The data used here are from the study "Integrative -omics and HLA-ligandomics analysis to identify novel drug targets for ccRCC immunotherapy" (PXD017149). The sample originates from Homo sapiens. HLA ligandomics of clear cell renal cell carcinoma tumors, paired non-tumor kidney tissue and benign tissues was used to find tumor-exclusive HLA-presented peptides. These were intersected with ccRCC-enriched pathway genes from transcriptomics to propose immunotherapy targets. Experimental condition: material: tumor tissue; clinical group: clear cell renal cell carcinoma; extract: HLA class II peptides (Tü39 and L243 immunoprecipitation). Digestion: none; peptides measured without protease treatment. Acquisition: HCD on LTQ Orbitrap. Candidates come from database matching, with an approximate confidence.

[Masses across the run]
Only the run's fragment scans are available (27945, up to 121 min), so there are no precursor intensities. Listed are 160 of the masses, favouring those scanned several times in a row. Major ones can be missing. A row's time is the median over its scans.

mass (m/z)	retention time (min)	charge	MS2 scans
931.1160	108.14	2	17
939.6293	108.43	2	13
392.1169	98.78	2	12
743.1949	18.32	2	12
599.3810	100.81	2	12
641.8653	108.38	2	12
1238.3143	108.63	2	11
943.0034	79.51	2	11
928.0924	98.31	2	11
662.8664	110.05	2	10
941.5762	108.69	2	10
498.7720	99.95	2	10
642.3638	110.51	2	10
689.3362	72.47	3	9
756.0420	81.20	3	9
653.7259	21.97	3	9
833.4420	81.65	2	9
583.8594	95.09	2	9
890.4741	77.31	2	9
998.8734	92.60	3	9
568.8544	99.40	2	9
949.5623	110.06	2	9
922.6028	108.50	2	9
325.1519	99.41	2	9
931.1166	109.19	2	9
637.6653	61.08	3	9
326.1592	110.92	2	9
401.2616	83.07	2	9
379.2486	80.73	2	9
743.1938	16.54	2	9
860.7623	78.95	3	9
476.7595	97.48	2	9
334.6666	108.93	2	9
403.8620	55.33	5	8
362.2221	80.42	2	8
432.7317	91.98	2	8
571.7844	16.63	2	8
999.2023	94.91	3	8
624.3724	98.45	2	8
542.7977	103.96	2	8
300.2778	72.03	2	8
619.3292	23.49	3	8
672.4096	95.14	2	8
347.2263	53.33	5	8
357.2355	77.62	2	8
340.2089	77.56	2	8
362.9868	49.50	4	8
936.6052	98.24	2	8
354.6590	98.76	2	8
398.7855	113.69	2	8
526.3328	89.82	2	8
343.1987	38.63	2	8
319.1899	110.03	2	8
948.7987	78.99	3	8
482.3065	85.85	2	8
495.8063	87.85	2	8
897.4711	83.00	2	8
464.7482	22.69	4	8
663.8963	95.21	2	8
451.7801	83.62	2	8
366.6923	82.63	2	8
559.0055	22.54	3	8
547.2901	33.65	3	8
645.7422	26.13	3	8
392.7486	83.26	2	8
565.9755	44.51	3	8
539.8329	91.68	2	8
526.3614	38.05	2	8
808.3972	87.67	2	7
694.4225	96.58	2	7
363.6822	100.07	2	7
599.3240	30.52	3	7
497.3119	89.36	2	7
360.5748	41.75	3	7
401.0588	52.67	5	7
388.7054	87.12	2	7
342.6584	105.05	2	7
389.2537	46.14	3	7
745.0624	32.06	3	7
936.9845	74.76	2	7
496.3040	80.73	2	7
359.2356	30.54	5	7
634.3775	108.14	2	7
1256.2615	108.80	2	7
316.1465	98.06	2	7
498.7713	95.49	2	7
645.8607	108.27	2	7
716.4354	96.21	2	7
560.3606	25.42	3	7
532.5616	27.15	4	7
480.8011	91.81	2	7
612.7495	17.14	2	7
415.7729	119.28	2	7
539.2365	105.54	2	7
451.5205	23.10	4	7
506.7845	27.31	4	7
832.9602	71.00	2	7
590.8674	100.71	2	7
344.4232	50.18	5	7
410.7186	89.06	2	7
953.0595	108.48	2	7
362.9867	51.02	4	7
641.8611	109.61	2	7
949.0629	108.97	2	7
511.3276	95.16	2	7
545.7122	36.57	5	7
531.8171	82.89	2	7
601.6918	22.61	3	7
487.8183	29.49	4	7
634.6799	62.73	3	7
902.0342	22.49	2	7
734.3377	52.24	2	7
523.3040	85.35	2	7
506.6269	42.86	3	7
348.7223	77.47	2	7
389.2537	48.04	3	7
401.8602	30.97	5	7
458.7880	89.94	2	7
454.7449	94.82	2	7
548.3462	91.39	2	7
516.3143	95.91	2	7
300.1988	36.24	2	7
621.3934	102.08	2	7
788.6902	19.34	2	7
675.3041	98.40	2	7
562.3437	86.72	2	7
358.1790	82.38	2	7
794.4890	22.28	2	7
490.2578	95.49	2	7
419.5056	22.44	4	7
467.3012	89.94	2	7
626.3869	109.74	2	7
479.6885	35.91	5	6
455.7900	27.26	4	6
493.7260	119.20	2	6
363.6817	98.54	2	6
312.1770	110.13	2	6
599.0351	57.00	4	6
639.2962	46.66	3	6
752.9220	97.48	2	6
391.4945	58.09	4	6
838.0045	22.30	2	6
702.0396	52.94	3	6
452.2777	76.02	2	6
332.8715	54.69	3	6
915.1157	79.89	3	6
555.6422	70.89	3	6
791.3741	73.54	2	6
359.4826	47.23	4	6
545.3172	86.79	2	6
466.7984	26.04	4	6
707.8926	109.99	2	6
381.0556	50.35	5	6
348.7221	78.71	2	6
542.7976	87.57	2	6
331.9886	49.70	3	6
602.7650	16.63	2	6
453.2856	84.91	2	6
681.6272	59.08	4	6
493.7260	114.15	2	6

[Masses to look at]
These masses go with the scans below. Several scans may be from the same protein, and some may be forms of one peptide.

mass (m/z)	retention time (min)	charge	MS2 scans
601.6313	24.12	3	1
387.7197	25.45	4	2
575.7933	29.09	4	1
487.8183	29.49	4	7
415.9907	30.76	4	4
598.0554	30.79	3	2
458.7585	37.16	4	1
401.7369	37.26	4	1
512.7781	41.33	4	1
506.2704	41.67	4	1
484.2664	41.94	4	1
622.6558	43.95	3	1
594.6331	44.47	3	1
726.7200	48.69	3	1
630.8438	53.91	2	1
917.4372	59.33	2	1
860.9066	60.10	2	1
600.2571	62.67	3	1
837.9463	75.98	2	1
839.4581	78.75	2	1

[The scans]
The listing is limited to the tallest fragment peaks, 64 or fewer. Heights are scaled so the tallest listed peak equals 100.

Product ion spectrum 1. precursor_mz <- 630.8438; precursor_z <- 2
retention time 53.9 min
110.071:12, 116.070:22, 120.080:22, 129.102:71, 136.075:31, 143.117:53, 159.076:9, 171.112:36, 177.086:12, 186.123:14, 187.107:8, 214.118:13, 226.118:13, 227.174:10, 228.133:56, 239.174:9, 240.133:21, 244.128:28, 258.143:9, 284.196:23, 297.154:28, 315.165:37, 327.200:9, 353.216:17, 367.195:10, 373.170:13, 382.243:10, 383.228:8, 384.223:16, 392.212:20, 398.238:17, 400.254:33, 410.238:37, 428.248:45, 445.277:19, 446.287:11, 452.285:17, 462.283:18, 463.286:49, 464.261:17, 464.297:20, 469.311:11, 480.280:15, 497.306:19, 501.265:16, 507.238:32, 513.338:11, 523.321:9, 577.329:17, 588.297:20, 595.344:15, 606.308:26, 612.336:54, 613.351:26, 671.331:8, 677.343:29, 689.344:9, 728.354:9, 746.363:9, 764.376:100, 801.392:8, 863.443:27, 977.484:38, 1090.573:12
Ion assignments:
177.086	y2 +TG
392.212	y4 +KS
507.238	y5 +D
606.308	y6 +V
677.343	y7 +A
764.376	y8 +S
863.443	y9 +V
977.484	y10 +N
1090.573	y11 +L
171.112	b2 +GI
284.196	b3 +L
398.238	b4 +N
497.306	b5 +V
159.076	y2-18
588.297	y6-18
746.363	y8-18
480.280	b5-17
143.117	a2
469.311	a5
240.133	internal VSA-18
258.143	internal VSA
327.200	internal LNV
373.170	internal SAVD
Candidate sequences:
1) GILNVSAVDKSTG [0.99]
From: Heat shock cognate 71 kDa protein (HSPA8, P11142)

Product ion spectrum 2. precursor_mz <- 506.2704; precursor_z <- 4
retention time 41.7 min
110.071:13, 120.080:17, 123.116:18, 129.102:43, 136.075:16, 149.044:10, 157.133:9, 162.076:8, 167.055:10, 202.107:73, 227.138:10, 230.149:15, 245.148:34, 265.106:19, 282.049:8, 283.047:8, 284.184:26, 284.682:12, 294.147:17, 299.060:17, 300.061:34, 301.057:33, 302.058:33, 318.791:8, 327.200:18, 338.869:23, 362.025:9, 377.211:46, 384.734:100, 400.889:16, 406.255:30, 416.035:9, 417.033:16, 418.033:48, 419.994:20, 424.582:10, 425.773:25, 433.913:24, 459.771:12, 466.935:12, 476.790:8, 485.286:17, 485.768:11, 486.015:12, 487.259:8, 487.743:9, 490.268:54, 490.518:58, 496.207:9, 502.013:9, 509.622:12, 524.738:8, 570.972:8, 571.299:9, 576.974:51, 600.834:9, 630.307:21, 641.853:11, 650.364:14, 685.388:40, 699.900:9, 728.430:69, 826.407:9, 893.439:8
Ion assignments:
294.147	y2 +M[Oxidation]K
496.207	y4 +SD
893.439	y8
338.869	b8^3
377.211	b9^3 +D
600.834	b10^2 +A
400.889	b10^3
650.364	b11^2 +V
433.913	b11^3
699.900	b12^2 +V
466.935	b12^3
509.622	b13^3 +Q
576.974	b15^3 +SD
129.102	y1-18
230.149	y2-64
641.853	b11-17^2
490.268	precursor-64^4
502.013	precursor-17^4
327.200	internal VVQ
120.080	immonium F
490.518	precursor-64^4 13C
Candidate sequences:
1) RLIGRRFDDAVVQSDM[Oxidation]K [0.90]
From: Heat shock cognate 71 kDa protein (HSPA8, P11142)

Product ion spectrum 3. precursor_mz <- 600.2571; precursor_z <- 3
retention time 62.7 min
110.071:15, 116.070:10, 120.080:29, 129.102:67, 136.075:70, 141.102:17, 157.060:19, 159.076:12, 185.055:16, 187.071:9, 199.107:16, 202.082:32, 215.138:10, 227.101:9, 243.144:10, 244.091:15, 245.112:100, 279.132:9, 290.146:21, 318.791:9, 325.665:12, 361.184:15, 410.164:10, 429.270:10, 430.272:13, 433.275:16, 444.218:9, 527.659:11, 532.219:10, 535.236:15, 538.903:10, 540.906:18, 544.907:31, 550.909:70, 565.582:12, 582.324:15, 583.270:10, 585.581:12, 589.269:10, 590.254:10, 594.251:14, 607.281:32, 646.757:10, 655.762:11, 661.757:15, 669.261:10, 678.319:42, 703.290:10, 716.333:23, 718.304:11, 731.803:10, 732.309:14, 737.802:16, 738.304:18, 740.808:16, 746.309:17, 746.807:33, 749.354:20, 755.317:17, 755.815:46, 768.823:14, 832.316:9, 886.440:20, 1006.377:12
Ion assignments:
116.070	y1 +P
245.112	y2 +E
187.071	b2 +EG
244.091	b3 +G
227.101	y2-18
768.823	b15-18^2
159.076	a2
594.251	precursor-18^3
136.075	immonium Y
Candidate sequences:
1) EGGYAIASSSDDRMNEP [0.90]
From: Ubiquitin-like modifier-activating enzyme ATG7 (ATG7, O95352)

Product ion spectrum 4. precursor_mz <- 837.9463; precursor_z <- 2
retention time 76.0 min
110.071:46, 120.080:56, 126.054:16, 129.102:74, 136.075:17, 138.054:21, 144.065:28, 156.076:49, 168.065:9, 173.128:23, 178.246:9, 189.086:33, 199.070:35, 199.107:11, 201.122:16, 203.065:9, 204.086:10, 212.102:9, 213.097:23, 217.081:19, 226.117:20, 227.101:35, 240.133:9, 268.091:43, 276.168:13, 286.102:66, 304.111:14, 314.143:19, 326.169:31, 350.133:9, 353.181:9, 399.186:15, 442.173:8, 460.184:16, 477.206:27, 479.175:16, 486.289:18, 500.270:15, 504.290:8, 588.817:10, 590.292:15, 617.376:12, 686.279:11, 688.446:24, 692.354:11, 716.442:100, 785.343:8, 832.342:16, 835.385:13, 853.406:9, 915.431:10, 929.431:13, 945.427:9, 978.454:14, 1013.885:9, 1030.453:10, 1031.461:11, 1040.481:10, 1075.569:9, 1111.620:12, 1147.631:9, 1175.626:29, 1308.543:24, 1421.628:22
Ion assignments:
500.270	y5
504.290	b4
617.376	b5 +L
716.442	b6 +V
1175.626	b10
1111.620	b10-64
692.354	b12-18^2
688.446	a6
1147.631	a10
120.080	immonium F
Candidate sequences:
1) FSIRLVPNM[Oxidation]TPEVVG [0.90]
From: Cytosolic non-specific dipeptidase (CNDP2, Q96KP4)

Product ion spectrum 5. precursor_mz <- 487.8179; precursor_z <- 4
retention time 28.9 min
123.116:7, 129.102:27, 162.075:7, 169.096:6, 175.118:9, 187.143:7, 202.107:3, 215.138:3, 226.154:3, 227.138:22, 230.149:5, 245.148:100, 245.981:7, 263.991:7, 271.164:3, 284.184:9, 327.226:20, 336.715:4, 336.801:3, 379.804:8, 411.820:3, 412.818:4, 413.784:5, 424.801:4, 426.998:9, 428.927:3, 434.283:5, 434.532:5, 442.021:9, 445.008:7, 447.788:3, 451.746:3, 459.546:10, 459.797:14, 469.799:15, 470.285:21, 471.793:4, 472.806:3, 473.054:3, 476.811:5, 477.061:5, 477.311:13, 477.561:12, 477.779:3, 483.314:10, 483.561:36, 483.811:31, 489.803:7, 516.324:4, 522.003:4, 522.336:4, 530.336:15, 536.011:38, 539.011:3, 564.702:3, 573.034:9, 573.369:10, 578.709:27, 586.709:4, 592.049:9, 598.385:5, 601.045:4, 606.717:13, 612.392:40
Ion assignments:
175.118	y1 +R
516.324	y5
336.715	y6^2 +R
536.011	y14^3
578.709	y15^3 +K
434.283	y15^4
612.392	y16^3 +T
459.546	y16^4
215.138	b2 +IT
592.049	b16^3
459.797	b8-18^2
187.143	a2
483.314	precursor-18^4
483.561	precursor-17^4
434.532	y15^4 13C
483.811	precursor-17^4 13C
Candidate sequences:
1) ITKPAIRRLARRGGVKR [0.90]
From: Histone H4 (H4C1, P62805)

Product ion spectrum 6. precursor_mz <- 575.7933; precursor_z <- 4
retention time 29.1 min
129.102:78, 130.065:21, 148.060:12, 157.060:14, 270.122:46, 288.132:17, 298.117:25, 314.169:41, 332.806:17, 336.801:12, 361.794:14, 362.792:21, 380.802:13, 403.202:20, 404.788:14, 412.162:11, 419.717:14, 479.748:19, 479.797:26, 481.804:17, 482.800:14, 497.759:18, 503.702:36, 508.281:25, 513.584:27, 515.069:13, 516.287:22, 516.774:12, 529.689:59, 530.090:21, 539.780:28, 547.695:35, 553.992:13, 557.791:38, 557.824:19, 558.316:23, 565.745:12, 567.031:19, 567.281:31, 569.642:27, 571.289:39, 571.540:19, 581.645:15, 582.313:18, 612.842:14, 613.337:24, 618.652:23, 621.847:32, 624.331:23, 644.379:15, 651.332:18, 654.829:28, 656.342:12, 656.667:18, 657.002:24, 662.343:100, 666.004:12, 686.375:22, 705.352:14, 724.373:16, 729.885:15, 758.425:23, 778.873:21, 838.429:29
Ion assignments:
403.202	y3 +NNR
516.287	y4 +I
644.379	y5 +K
758.425	y6 +N
508.281	y8^2 +EK
557.824	y9^2 +V
621.847	y10^2 +Q
686.375	y11^2 +E
729.885	y12^2 +S
581.645	y14^3 +RQ
624.331	y15^3 +Q
662.343	y16^3 +N
724.373	y17^3 +W
612.842	y10-18^2
613.337	y10-17^2
298.117	b2-18
412.162	b3-18
288.132	a2
571.289	precursor-18^4
571.540	precursor-17^4
Candidate sequences:
1) EWNQRQSEQVEKNKINNR [0.99]
From: Clathrin light chain B (CLTB, P09497)

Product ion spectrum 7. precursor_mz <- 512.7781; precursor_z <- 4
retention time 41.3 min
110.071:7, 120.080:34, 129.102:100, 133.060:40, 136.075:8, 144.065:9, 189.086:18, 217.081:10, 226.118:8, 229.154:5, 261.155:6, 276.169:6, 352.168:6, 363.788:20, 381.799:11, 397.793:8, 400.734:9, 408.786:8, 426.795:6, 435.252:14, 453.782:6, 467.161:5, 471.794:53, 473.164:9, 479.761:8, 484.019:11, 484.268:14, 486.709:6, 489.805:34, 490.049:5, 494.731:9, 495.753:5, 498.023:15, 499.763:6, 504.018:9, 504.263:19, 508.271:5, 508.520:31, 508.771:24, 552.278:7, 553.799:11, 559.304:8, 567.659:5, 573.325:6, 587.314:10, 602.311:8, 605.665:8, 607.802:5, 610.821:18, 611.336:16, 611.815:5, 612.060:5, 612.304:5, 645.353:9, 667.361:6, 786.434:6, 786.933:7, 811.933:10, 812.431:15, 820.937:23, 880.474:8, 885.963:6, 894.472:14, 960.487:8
Ion assignments:
133.060	y1 +N
261.155	y2 +K
552.278	y5 +GSF
504.263	y9^2
553.799	y10^2 +V
610.821	y11^2 +N
667.361	y12^2 +I
573.325	y15^3 +KKQ
611.336	y16^3 +N
484.019	y17^4 +T
217.081	b2 +DT
587.314	b5 +NKK
820.937	b15^2
894.472	b16^2 +F
495.753	y9-17^2
602.311	y11-17^2
786.434	y14-18^2
786.933	y14-17^2
811.933	b15-18^2
812.431	b15-17^2
885.963	b16-17^2
189.086	a2
508.271	precursor-18^4
508.520	precursor-17^4
120.080	immonium F
484.268	y17^4 13C
508.771	precursor-17^4 13C
Candidate sequences:
1) DTNKKQINVARLDGSFKN [0.99]
From: Prolow-density lipoprotein receptor-related protein 1 (LRP1, Q07954)

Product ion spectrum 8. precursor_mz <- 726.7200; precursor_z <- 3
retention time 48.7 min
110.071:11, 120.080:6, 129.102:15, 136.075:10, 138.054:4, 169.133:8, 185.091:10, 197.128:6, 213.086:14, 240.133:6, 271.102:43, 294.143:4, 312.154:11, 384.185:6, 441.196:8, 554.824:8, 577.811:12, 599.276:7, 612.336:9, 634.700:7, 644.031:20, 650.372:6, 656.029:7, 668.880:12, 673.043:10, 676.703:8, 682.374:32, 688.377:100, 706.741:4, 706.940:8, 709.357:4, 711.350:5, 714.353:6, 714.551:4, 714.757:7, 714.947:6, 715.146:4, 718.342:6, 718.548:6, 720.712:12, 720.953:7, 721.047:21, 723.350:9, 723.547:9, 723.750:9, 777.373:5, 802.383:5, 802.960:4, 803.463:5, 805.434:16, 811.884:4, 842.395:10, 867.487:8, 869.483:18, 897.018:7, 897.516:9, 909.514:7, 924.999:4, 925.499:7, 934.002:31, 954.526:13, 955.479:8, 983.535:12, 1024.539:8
Ion assignments:
271.102	y2 +HD
384.185	y3 +I
599.276	y5 +SQ
842.395	y7 +DK
955.479	y8 +L
577.811	y10^2 +AK
805.434	y14^2
869.483	y15^2 +K
934.002	y16^2 +E
983.535	y17^2 +V
656.029	y17^3
688.377	y18^3 +P
213.086	b2 +DP
312.154	b3 +V
441.196	b4 +E
909.514	b8
1024.539	b9 +D
612.336	b11^2 +AK
668.880	b12^2 +L
954.526	b17^2
709.357	y6-18
924.999	y16-18^2
294.143	b3-18
185.091	a2
720.712	precursor-18^3
721.047	precursor-17^3
169.133	internal PV-28
197.128	internal PV
110.071	immonium H
925.499	y16-18^2 13C
Candidate sequences:
1) DPVEKALRDAKLDKSQIHD [0.99]
From: Heat shock cognate 71 kDa protein (HSPA8, P11142)

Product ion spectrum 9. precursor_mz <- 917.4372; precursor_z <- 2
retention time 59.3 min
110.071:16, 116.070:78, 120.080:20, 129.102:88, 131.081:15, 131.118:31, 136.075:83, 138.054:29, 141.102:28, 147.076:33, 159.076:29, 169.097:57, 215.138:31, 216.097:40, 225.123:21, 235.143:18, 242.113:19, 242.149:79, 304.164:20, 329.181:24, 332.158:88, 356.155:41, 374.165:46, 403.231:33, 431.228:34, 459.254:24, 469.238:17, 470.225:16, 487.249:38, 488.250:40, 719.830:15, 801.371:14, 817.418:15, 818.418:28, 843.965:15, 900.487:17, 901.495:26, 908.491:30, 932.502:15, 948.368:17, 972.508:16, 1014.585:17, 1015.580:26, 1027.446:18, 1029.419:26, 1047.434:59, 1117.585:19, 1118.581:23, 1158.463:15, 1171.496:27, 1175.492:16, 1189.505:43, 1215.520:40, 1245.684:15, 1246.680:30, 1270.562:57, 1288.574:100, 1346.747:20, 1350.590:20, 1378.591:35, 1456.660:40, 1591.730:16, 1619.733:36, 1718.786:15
Ion assignments:
116.070	y1 +P
215.138	y2 +V
242.149	b2 +IQ
329.181	b3 +S
1189.505	b10
1288.574	b11 +V
1456.660	b13 +PA
1619.733	b14 +Y
1718.786	b15 +V
431.228	y4-18
225.123	b2-17
1171.496	b10-18
1270.562	b11-18
719.830	b13-18^2
1591.730	a14
332.158	internal PAY
110.071	immonium H
136.075	immonium Y
Candidate sequences:
1) IQSTYDQDHTVPAYVP [0.90]
From: Target of Nesh-SH3 (ABI3BP, Q7Z7G0)

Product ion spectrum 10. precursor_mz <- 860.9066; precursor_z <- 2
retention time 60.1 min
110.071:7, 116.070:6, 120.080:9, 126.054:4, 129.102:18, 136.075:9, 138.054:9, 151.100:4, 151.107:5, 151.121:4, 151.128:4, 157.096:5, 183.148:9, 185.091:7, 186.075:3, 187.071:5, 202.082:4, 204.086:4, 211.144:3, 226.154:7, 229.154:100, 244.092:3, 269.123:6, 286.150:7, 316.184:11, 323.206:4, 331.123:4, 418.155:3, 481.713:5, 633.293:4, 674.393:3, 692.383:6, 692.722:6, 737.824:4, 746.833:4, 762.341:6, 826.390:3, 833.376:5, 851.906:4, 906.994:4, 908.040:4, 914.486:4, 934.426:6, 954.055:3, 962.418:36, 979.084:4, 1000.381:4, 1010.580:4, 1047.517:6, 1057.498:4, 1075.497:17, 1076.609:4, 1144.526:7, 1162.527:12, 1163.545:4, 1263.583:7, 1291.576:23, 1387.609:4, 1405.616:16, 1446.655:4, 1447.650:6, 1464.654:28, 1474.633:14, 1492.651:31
Ion assignments:
229.154	y2 +PI
316.184	y3 +S
286.150	b2 +ER
633.293	b5 +PSY
762.341	b6 +E
833.376	b7 +A
962.418	b8 +E
481.713	b8^2
1075.497	b9 +L
1162.527	b10 +S
1291.576	b11 +E
1405.616	b12 +N
1492.651	b13 +S
746.833	b13^2
211.144	y2-18
269.123	b2-17
1057.498	b9-18
1144.526	b10-18
1387.609	b12-18
1474.633	b13-18
737.824	b13-18^2
934.426	a8
1263.583	a11
1464.654	a13
157.096	internal PS-28
185.091	internal PS
202.082	internal NS
244.092	internal EN
331.123	internal SEN
418.155	internal SENS
136.075	immonium Y
Candidate sequences:
1) ERPSYEAELSENSPI [0.99]
From: Protocadherin-1 (PCDH1, Q08174)

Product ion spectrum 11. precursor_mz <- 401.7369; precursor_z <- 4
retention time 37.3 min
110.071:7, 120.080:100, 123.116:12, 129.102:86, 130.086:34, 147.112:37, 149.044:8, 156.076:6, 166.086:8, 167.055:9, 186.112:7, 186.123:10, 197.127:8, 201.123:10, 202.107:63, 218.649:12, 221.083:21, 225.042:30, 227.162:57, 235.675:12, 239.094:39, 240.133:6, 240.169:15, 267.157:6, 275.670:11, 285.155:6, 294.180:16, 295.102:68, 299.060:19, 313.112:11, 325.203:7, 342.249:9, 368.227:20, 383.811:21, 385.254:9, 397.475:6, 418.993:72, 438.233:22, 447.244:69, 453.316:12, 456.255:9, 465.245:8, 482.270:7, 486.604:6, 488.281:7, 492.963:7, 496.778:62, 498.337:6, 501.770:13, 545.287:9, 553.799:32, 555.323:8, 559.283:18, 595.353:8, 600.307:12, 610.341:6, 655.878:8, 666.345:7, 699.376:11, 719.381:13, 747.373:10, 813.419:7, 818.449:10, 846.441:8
Ion assignments:
147.112	y1 +K
294.180	y2 +F
438.233	y4 +GS
666.345	y6 +LD
447.244	y8^2 +AR
496.778	y9^2 +V
553.799	y10^2 +N
610.341	y11^2 +I
129.102	b2^2 +KK
385.254	b3 +Q
498.337	b4 +I
655.878	b12^2
130.086	y1-17
545.287	y10-17^2
240.169	b2-17
368.227	b3-17
595.353	b5-17
397.475	precursor-17^4
285.155	internal NVA
456.255	internal ARLD
120.080	immonium F
Candidate sequences:
1) KKQINVARLDGSFK [0.99]
From: Prolow-density lipoprotein receptor-related protein 1 (LRP1, Q07954)

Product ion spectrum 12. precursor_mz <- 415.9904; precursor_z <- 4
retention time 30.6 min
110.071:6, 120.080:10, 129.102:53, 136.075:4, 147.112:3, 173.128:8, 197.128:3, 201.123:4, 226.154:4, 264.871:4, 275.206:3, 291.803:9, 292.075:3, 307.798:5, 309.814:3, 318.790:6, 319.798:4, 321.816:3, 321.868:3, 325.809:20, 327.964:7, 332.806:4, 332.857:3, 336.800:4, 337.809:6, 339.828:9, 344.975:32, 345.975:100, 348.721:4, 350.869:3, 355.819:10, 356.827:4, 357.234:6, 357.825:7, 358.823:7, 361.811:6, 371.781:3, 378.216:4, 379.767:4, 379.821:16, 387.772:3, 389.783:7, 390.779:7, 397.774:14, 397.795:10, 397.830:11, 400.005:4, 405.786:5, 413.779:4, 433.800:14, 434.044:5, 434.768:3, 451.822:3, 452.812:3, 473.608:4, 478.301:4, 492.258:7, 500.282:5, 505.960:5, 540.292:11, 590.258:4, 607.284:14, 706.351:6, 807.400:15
Ion assignments:
147.112	y1 +K
275.206	y2 +K
378.216	y3 +C
492.258	y4 +N
607.284	y5 +D
706.351	y6 +V
807.400	y7 +T
478.301	b9^2
129.102	y1-18
590.258	y5-17
Candidate sequences:
1) IKGKINSITVDNCKK [0.90]
From: Adenylyl cyclase-associated protein 1 (CAP1, Q01518)

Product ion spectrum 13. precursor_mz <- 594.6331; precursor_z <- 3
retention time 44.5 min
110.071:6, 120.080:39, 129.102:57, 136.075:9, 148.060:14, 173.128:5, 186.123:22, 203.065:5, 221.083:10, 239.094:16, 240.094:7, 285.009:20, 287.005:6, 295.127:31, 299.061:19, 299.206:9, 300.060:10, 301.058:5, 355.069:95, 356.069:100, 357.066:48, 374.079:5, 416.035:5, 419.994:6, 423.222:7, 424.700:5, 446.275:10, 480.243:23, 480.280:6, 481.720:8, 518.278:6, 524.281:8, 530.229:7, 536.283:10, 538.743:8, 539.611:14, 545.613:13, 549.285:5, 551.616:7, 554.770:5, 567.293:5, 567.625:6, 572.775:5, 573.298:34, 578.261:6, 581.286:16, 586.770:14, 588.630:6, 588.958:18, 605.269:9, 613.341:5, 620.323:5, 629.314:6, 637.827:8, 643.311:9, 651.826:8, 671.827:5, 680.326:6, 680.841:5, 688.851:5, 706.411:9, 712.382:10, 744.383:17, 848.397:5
Ion assignments:
148.060	y1 +E
295.127	y2 +F
423.222	y3 +K
480.243	y4 +G
706.411	y6 +LL
551.616	y14^3
605.269	b5
848.397	b7 +KD
424.700	b7^2
481.720	b8^2 +N
538.743	b9^2 +N
651.826	b11^2 +LL
744.383	b13^2 +GK
530.229	b9-17^2
586.770	b10-17^2
643.311	b11-17^2
671.827	b12-17^2
573.298	precursor-64^3
588.630	precursor-18^3
588.958	precursor-17^3
299.206	internal LGK
446.275	internal LGKF
120.080	immonium F
Candidate sequences:
1) ERAM[Oxidation]TKDNNLLGKFE [0.99]
From: Heat shock cognate 71 kDa protein (HSPA8, P11142)

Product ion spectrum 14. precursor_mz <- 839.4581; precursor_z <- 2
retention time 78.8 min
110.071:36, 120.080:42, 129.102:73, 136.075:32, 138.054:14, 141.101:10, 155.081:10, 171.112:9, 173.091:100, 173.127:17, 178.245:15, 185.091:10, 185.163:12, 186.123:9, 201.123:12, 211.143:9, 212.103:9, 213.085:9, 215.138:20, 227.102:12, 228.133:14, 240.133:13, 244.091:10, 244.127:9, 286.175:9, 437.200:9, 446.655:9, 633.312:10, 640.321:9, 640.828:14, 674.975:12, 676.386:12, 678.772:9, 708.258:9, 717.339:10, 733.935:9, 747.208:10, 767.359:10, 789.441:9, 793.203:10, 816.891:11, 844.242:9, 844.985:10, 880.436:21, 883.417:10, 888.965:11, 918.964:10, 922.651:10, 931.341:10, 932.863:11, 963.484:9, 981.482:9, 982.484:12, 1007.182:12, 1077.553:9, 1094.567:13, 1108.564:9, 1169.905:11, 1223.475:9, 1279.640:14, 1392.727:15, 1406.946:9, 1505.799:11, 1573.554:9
Ion assignments:
173.091	y2 +PG
286.175	y3 +I
767.359	b7
880.436	b8 +I
981.482	b9 +T
1094.567	b10 +L
1279.640	b12 +QG
640.321	b12^2
1392.727	b13 +L
1505.799	b14 +I
155.081	y2-18
136.075	immonium Y
640.828	b12^2 13C
Candidate sequences:
1) TSTYDKAITLQGLIPG [0.90]
From: Receptor-type tyrosine-protein phosphatase eta (PTPRJ, Q12913)

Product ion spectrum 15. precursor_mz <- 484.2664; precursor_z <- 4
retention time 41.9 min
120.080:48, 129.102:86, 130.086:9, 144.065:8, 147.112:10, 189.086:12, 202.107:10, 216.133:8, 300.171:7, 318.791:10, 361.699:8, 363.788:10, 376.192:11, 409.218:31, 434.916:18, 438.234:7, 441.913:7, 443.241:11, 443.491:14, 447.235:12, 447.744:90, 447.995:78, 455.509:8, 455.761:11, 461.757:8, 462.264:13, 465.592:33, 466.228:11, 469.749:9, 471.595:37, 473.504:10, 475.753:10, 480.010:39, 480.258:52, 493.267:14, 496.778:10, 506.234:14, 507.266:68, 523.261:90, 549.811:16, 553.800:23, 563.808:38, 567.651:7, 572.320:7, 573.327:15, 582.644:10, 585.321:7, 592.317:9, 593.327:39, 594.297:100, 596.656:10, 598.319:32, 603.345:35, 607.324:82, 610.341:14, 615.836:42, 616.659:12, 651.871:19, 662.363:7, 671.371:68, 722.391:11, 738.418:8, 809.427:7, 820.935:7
Against scan 7, the neutral mass is about 114.05 Da lighter. The peaks in common include that scan's b15^2. Shifted by that mass, divided by the ion's charge: scan 7's y2 to 147.112 (y1 here), y5 to 438.234 (y4 here), y10^2 to 496.778 (y9^2 here), y11^2 to 553.800 (y10^2 here), y12^2 to 610.341 (y11^2 here).
Ion assignments:
147.112	y1 +K
438.234	y4 +GSF
496.778	y9^2
553.800	y10^2 +N
610.341	y11^2 +I
738.418	y13^2 +KQ
573.327	y15^3 +NK
455.509	y16^4 +T
820.935	b15^2
129.102	y1-18
130.086	y1-17
189.086	a2
480.010	precursor-17^4
120.080	immonium F
455.761	y16^4 13C
480.258	precursor-17^4 13C
Candidate sequences:
1) DTNKKQINVARLDGSFK [0.90]
From: Prolow-density lipoprotein receptor-related protein 1 (LRP1, Q07954)
Probable second peptide in the scan: ATNRRVWELSKANSRF [z=4] - y3 409.218, y4 523.261, y5 594.297, y6 722.391, y7 809.427

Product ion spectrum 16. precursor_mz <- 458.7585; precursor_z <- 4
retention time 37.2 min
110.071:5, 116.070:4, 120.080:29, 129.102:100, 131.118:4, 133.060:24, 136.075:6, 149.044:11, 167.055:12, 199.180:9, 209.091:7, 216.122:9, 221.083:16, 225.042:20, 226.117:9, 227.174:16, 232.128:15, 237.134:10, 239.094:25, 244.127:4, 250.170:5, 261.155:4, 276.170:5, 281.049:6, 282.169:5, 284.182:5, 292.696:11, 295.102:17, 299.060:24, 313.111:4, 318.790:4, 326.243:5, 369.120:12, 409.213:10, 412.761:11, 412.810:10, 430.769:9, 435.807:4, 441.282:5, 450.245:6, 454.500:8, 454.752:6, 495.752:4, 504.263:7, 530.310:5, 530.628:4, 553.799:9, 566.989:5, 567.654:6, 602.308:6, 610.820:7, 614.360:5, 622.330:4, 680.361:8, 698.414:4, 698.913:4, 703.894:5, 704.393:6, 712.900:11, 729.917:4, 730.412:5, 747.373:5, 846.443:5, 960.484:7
Against scan 7, the neutral mass is about 216.08 Da lighter. The peaks in common include that scan's y1, y2, y9^2, y10^2 and y11^2. Moved by the same mass, divided by the ion's charge: scan 7's b15^2 to 712.900 (b13^2 here).
Ion assignments:
133.060	y1 +N
261.155	y2 +K
504.263	y9^2
553.799	y10^2 +V
610.820	y11^2 +N
530.628	y14^3 +KQI
712.900	b13^2
244.127	y2-17
495.752	y9-17^2
602.308	y11-17^2
226.117	b2-17
703.894	b13-18^2
454.500	precursor-17^4
120.080	immonium F
454.752	precursor-17^4 13C
704.393	b13-18^2 13C
Candidate sequences:
1) NKKQINVARLDGSFKN [0.90]
From: Prolow-density lipoprotein receptor-related protein 1 (LRP1, Q07954)

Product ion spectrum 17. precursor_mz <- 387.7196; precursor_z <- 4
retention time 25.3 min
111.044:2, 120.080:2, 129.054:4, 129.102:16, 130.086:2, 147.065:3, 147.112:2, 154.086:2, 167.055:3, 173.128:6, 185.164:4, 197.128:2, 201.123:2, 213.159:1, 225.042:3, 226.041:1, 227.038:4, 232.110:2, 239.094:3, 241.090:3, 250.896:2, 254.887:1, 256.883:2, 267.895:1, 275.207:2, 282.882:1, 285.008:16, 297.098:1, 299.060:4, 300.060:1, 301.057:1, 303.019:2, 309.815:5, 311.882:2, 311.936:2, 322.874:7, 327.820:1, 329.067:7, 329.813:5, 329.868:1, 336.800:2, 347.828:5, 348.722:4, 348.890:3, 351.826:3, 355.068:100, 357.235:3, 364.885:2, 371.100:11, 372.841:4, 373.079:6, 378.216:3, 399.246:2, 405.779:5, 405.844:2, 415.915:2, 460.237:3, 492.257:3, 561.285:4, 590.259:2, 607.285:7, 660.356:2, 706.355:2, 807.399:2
Against scan 12, this peptide measures about 113.08 Da lighter. The peaks in common include scan 12's y1, y2, y3, y4, y5, y6 and y7.
Ion assignments:
147.112	y1 +K
275.207	y2 +K
378.216	y3 +C
492.257	y4 +N
607.285	y5 +D
706.355	y6 +V
807.399	y7 +T
561.285	y10^2 +NSI
129.102	y1-18
130.086	y1-17
590.259	y5-17
Candidate sequences:
1) KGKINSITVDNCKK [0.90]
From: Adenylyl cyclase-associated protein 1 (CAP1, Q01518)

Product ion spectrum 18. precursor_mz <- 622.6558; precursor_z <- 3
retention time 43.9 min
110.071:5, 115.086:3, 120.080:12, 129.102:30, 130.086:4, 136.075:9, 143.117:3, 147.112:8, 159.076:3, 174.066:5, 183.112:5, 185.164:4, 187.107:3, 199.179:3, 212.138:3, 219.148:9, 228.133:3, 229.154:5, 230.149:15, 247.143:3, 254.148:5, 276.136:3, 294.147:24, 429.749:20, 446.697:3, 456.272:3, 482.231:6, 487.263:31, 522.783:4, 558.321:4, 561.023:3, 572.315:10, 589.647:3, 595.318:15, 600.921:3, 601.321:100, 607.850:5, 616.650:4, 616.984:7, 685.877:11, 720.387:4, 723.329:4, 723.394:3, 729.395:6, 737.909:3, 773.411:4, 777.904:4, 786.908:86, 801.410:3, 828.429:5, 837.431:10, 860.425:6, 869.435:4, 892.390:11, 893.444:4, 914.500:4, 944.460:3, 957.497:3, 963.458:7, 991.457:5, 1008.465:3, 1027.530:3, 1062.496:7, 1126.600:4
Against scan 2, the neutral mass is about 156.11 Da lighter. Shared peaks include scan 2's y2 and y8. Moved by the same mass, divided by the ion's charge: scan 2's b10^2 to 522.783 (b9^2 here), b11^2 to 572.315 (b10^2 here).
Ion assignments:
147.112	y1 +K
294.147	y2 +M[Oxidation]
723.329	y6
893.444	y8 +AV
1008.465	y9 +D
429.749	b7^2
487.263	b8^2 +D
522.783	b9^2 +A
572.315	b10^2 +V
685.877	b12^2 +VQ
729.395	b13^2 +S
786.908	b14^2 +D
860.425	b15^2 +M[Oxidation]
129.102	y1-18
130.086	y1-17
230.149	y2-64
276.136	y2-18
944.460	y9-64
212.138	b4-17^2
1027.530	b9-17
1126.600	b10-17
720.387	b13-18^2
777.904	b14-18^2
199.179	a2
601.321	precursor-64^3
616.650	precursor-18^3
616.984	precursor-17^3
228.133	internal VQ
120.080	immonium F
Candidate sequences:
1) LIGRRFDDAVVQSDM[Oxidation]K [0.99]
From: Heat shock cognate 71 kDa protein (HSPA8, P11142)

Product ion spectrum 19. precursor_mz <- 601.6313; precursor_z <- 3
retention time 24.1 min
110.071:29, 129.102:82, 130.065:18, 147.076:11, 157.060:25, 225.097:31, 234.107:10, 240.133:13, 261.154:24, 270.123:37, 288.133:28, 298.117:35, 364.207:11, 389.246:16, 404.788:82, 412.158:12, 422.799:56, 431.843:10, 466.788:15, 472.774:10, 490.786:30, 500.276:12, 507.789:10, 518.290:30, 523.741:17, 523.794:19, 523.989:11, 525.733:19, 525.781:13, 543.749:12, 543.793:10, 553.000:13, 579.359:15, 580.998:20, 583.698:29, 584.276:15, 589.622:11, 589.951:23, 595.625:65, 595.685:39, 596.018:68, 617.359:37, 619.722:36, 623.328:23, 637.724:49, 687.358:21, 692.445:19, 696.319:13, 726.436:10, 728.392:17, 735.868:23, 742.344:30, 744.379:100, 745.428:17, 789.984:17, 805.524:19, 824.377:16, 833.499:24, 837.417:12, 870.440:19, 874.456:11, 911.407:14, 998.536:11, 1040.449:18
Ion assignments:
261.154	y2 +NK
389.246	y3 +K
518.290	y4 +E
617.359	y5 +V
874.456	y7 +EQ
623.328	y10^2 +RQS
687.358	y11^2 +Q
744.379	y12^2 +N
837.417	y13^2 +W
129.102	y1-18
500.276	y4-18
728.392	y6-17
364.207	y6-18^2
735.868	y12-17^2
298.117	b2-18
412.158	b3-18
696.319	b5-18
824.377	b6-18
911.407	b7-18
1040.449	b8-18
288.133	a2
595.625	precursor-18^3
Candidate sequences:
1) EWNQRQSEQVEKNK [0.99]
From: Clathrin light chain B (CLTB, P09497)
Probable second peptide in the scan: HSKIIIIKKGHAKDSQ [z=3] - y1 147.076, b2 225.097, y2 234.107, b5 579.359, b6 692.445, y7 742.344, b7 805.524, y8 870.440, y9 998.536

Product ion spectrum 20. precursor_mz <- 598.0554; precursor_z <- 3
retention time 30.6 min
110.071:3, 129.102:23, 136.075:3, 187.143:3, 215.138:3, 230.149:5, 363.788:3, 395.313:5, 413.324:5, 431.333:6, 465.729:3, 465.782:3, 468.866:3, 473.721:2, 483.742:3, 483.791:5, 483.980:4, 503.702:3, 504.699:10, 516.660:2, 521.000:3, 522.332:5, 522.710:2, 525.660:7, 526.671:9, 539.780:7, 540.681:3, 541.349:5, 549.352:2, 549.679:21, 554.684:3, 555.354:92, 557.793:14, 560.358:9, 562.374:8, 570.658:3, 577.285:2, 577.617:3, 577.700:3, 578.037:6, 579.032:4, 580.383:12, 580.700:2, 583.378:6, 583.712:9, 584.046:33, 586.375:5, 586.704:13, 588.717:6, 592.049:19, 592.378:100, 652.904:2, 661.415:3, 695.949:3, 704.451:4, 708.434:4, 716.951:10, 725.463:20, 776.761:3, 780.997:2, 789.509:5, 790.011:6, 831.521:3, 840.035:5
Against scan 5, the neutral mass is about 156.10 Da lighter. Shared peaks include that scan's b2. Moved by the same mass, divided by the ion's charge: that scan's y14^3 to 483.980 (y13^3 here), y16^3 to 560.358 (y15^3 here).
Ion assignments:
725.463	y13^2
483.980	y13^3
789.509	y14^2 +K
840.035	y15^2 +T
560.358	y15^3
215.138	b2 +IT
129.102	y1-18
716.951	y13-17^2
780.997	y14-17^2
831.521	y15-17^2
187.143	a2
592.049	precursor-18^3
592.378	precursor-17^3
790.011	y14^2 13C
Candidate sequences:
1) ITKPAIRRLARRGGVK [0.60]
From: Histone H4 (H4C1, P62805), if the peptide is right

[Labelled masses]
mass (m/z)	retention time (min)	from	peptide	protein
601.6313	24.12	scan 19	EWNQRQSEQVEKNK	CLTB
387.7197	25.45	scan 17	KGKINSITVDNCKK	CAP1
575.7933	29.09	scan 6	EWNQRQSEQVEKNKINNR	CLTB
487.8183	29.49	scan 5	ITKPAIRRLARRGGVKR	H4C1
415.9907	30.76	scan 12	IKGKINSITVDNCKK	CAP1
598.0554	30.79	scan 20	ITKPAIRRLARRGGVK (uncertain)	H4C1, if the peptide is right
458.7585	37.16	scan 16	NKKQINVARLDGSFKN	LRP1
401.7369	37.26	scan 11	KKQINVARLDGSFK	LRP1
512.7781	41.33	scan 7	DTNKKQINVARLDGSFKN	LRP1
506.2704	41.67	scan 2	RLIGRRFDDAVVQSDM[Oxidation]K	HSPA8
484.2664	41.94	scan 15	DTNKKQINVARLDGSFK	LRP1
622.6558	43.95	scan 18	LIGRRFDDAVVQSDM[Oxidation]K	HSPA8
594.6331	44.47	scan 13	ERAM[Oxidation]TKDNNLLGKFE	HSPA8
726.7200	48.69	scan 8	DPVEKALRDAKLDKSQIHD	HSPA8
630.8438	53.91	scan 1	GILNVSAVDKSTG	HSPA8
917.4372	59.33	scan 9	IQSTYDQDHTVPAYVP	ABI3BP
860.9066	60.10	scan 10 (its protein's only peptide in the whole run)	ERPSYEAELSENSPI	PCDH1 (rests on one peptide)
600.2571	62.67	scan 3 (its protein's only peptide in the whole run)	EGGYAIASSSDDRMNEP	ATG7 (rests on one peptide)
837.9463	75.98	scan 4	FSIRLVPNM[Oxidation]TPEVVG	CNDP2
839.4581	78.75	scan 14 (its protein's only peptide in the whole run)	TSTYDKAITLQGLIPG	PTPRJ (rests on one peptide)

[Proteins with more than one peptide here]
- Scans 1, 2, 8, 13 and 18: 5 peptides of Heat shock cognate 71 kDa protein (HSPA8, P11142). These scans cover residues 72-88, 315-333, 446-460 and 484-496 of its 646 residues.
- Scans 6 and 19: 2 peptides of Clathrin light chain B (CLTB, P09497). These scans cover residues 138-155 of its 229 residues.
- Scans 7, 11, 15 and 16: 4 peptides of Prolow-density lipoprotein receptor-related protein 1 (LRP1, Q07954). These scans cover residues 1678-1695 of its 4544 residues.
- Scans 12 and 17: 2 peptides of Adenylyl cyclase-associated protein 1 (CAP1, Q01518). These scans cover residues 363-377 of its 475 residues.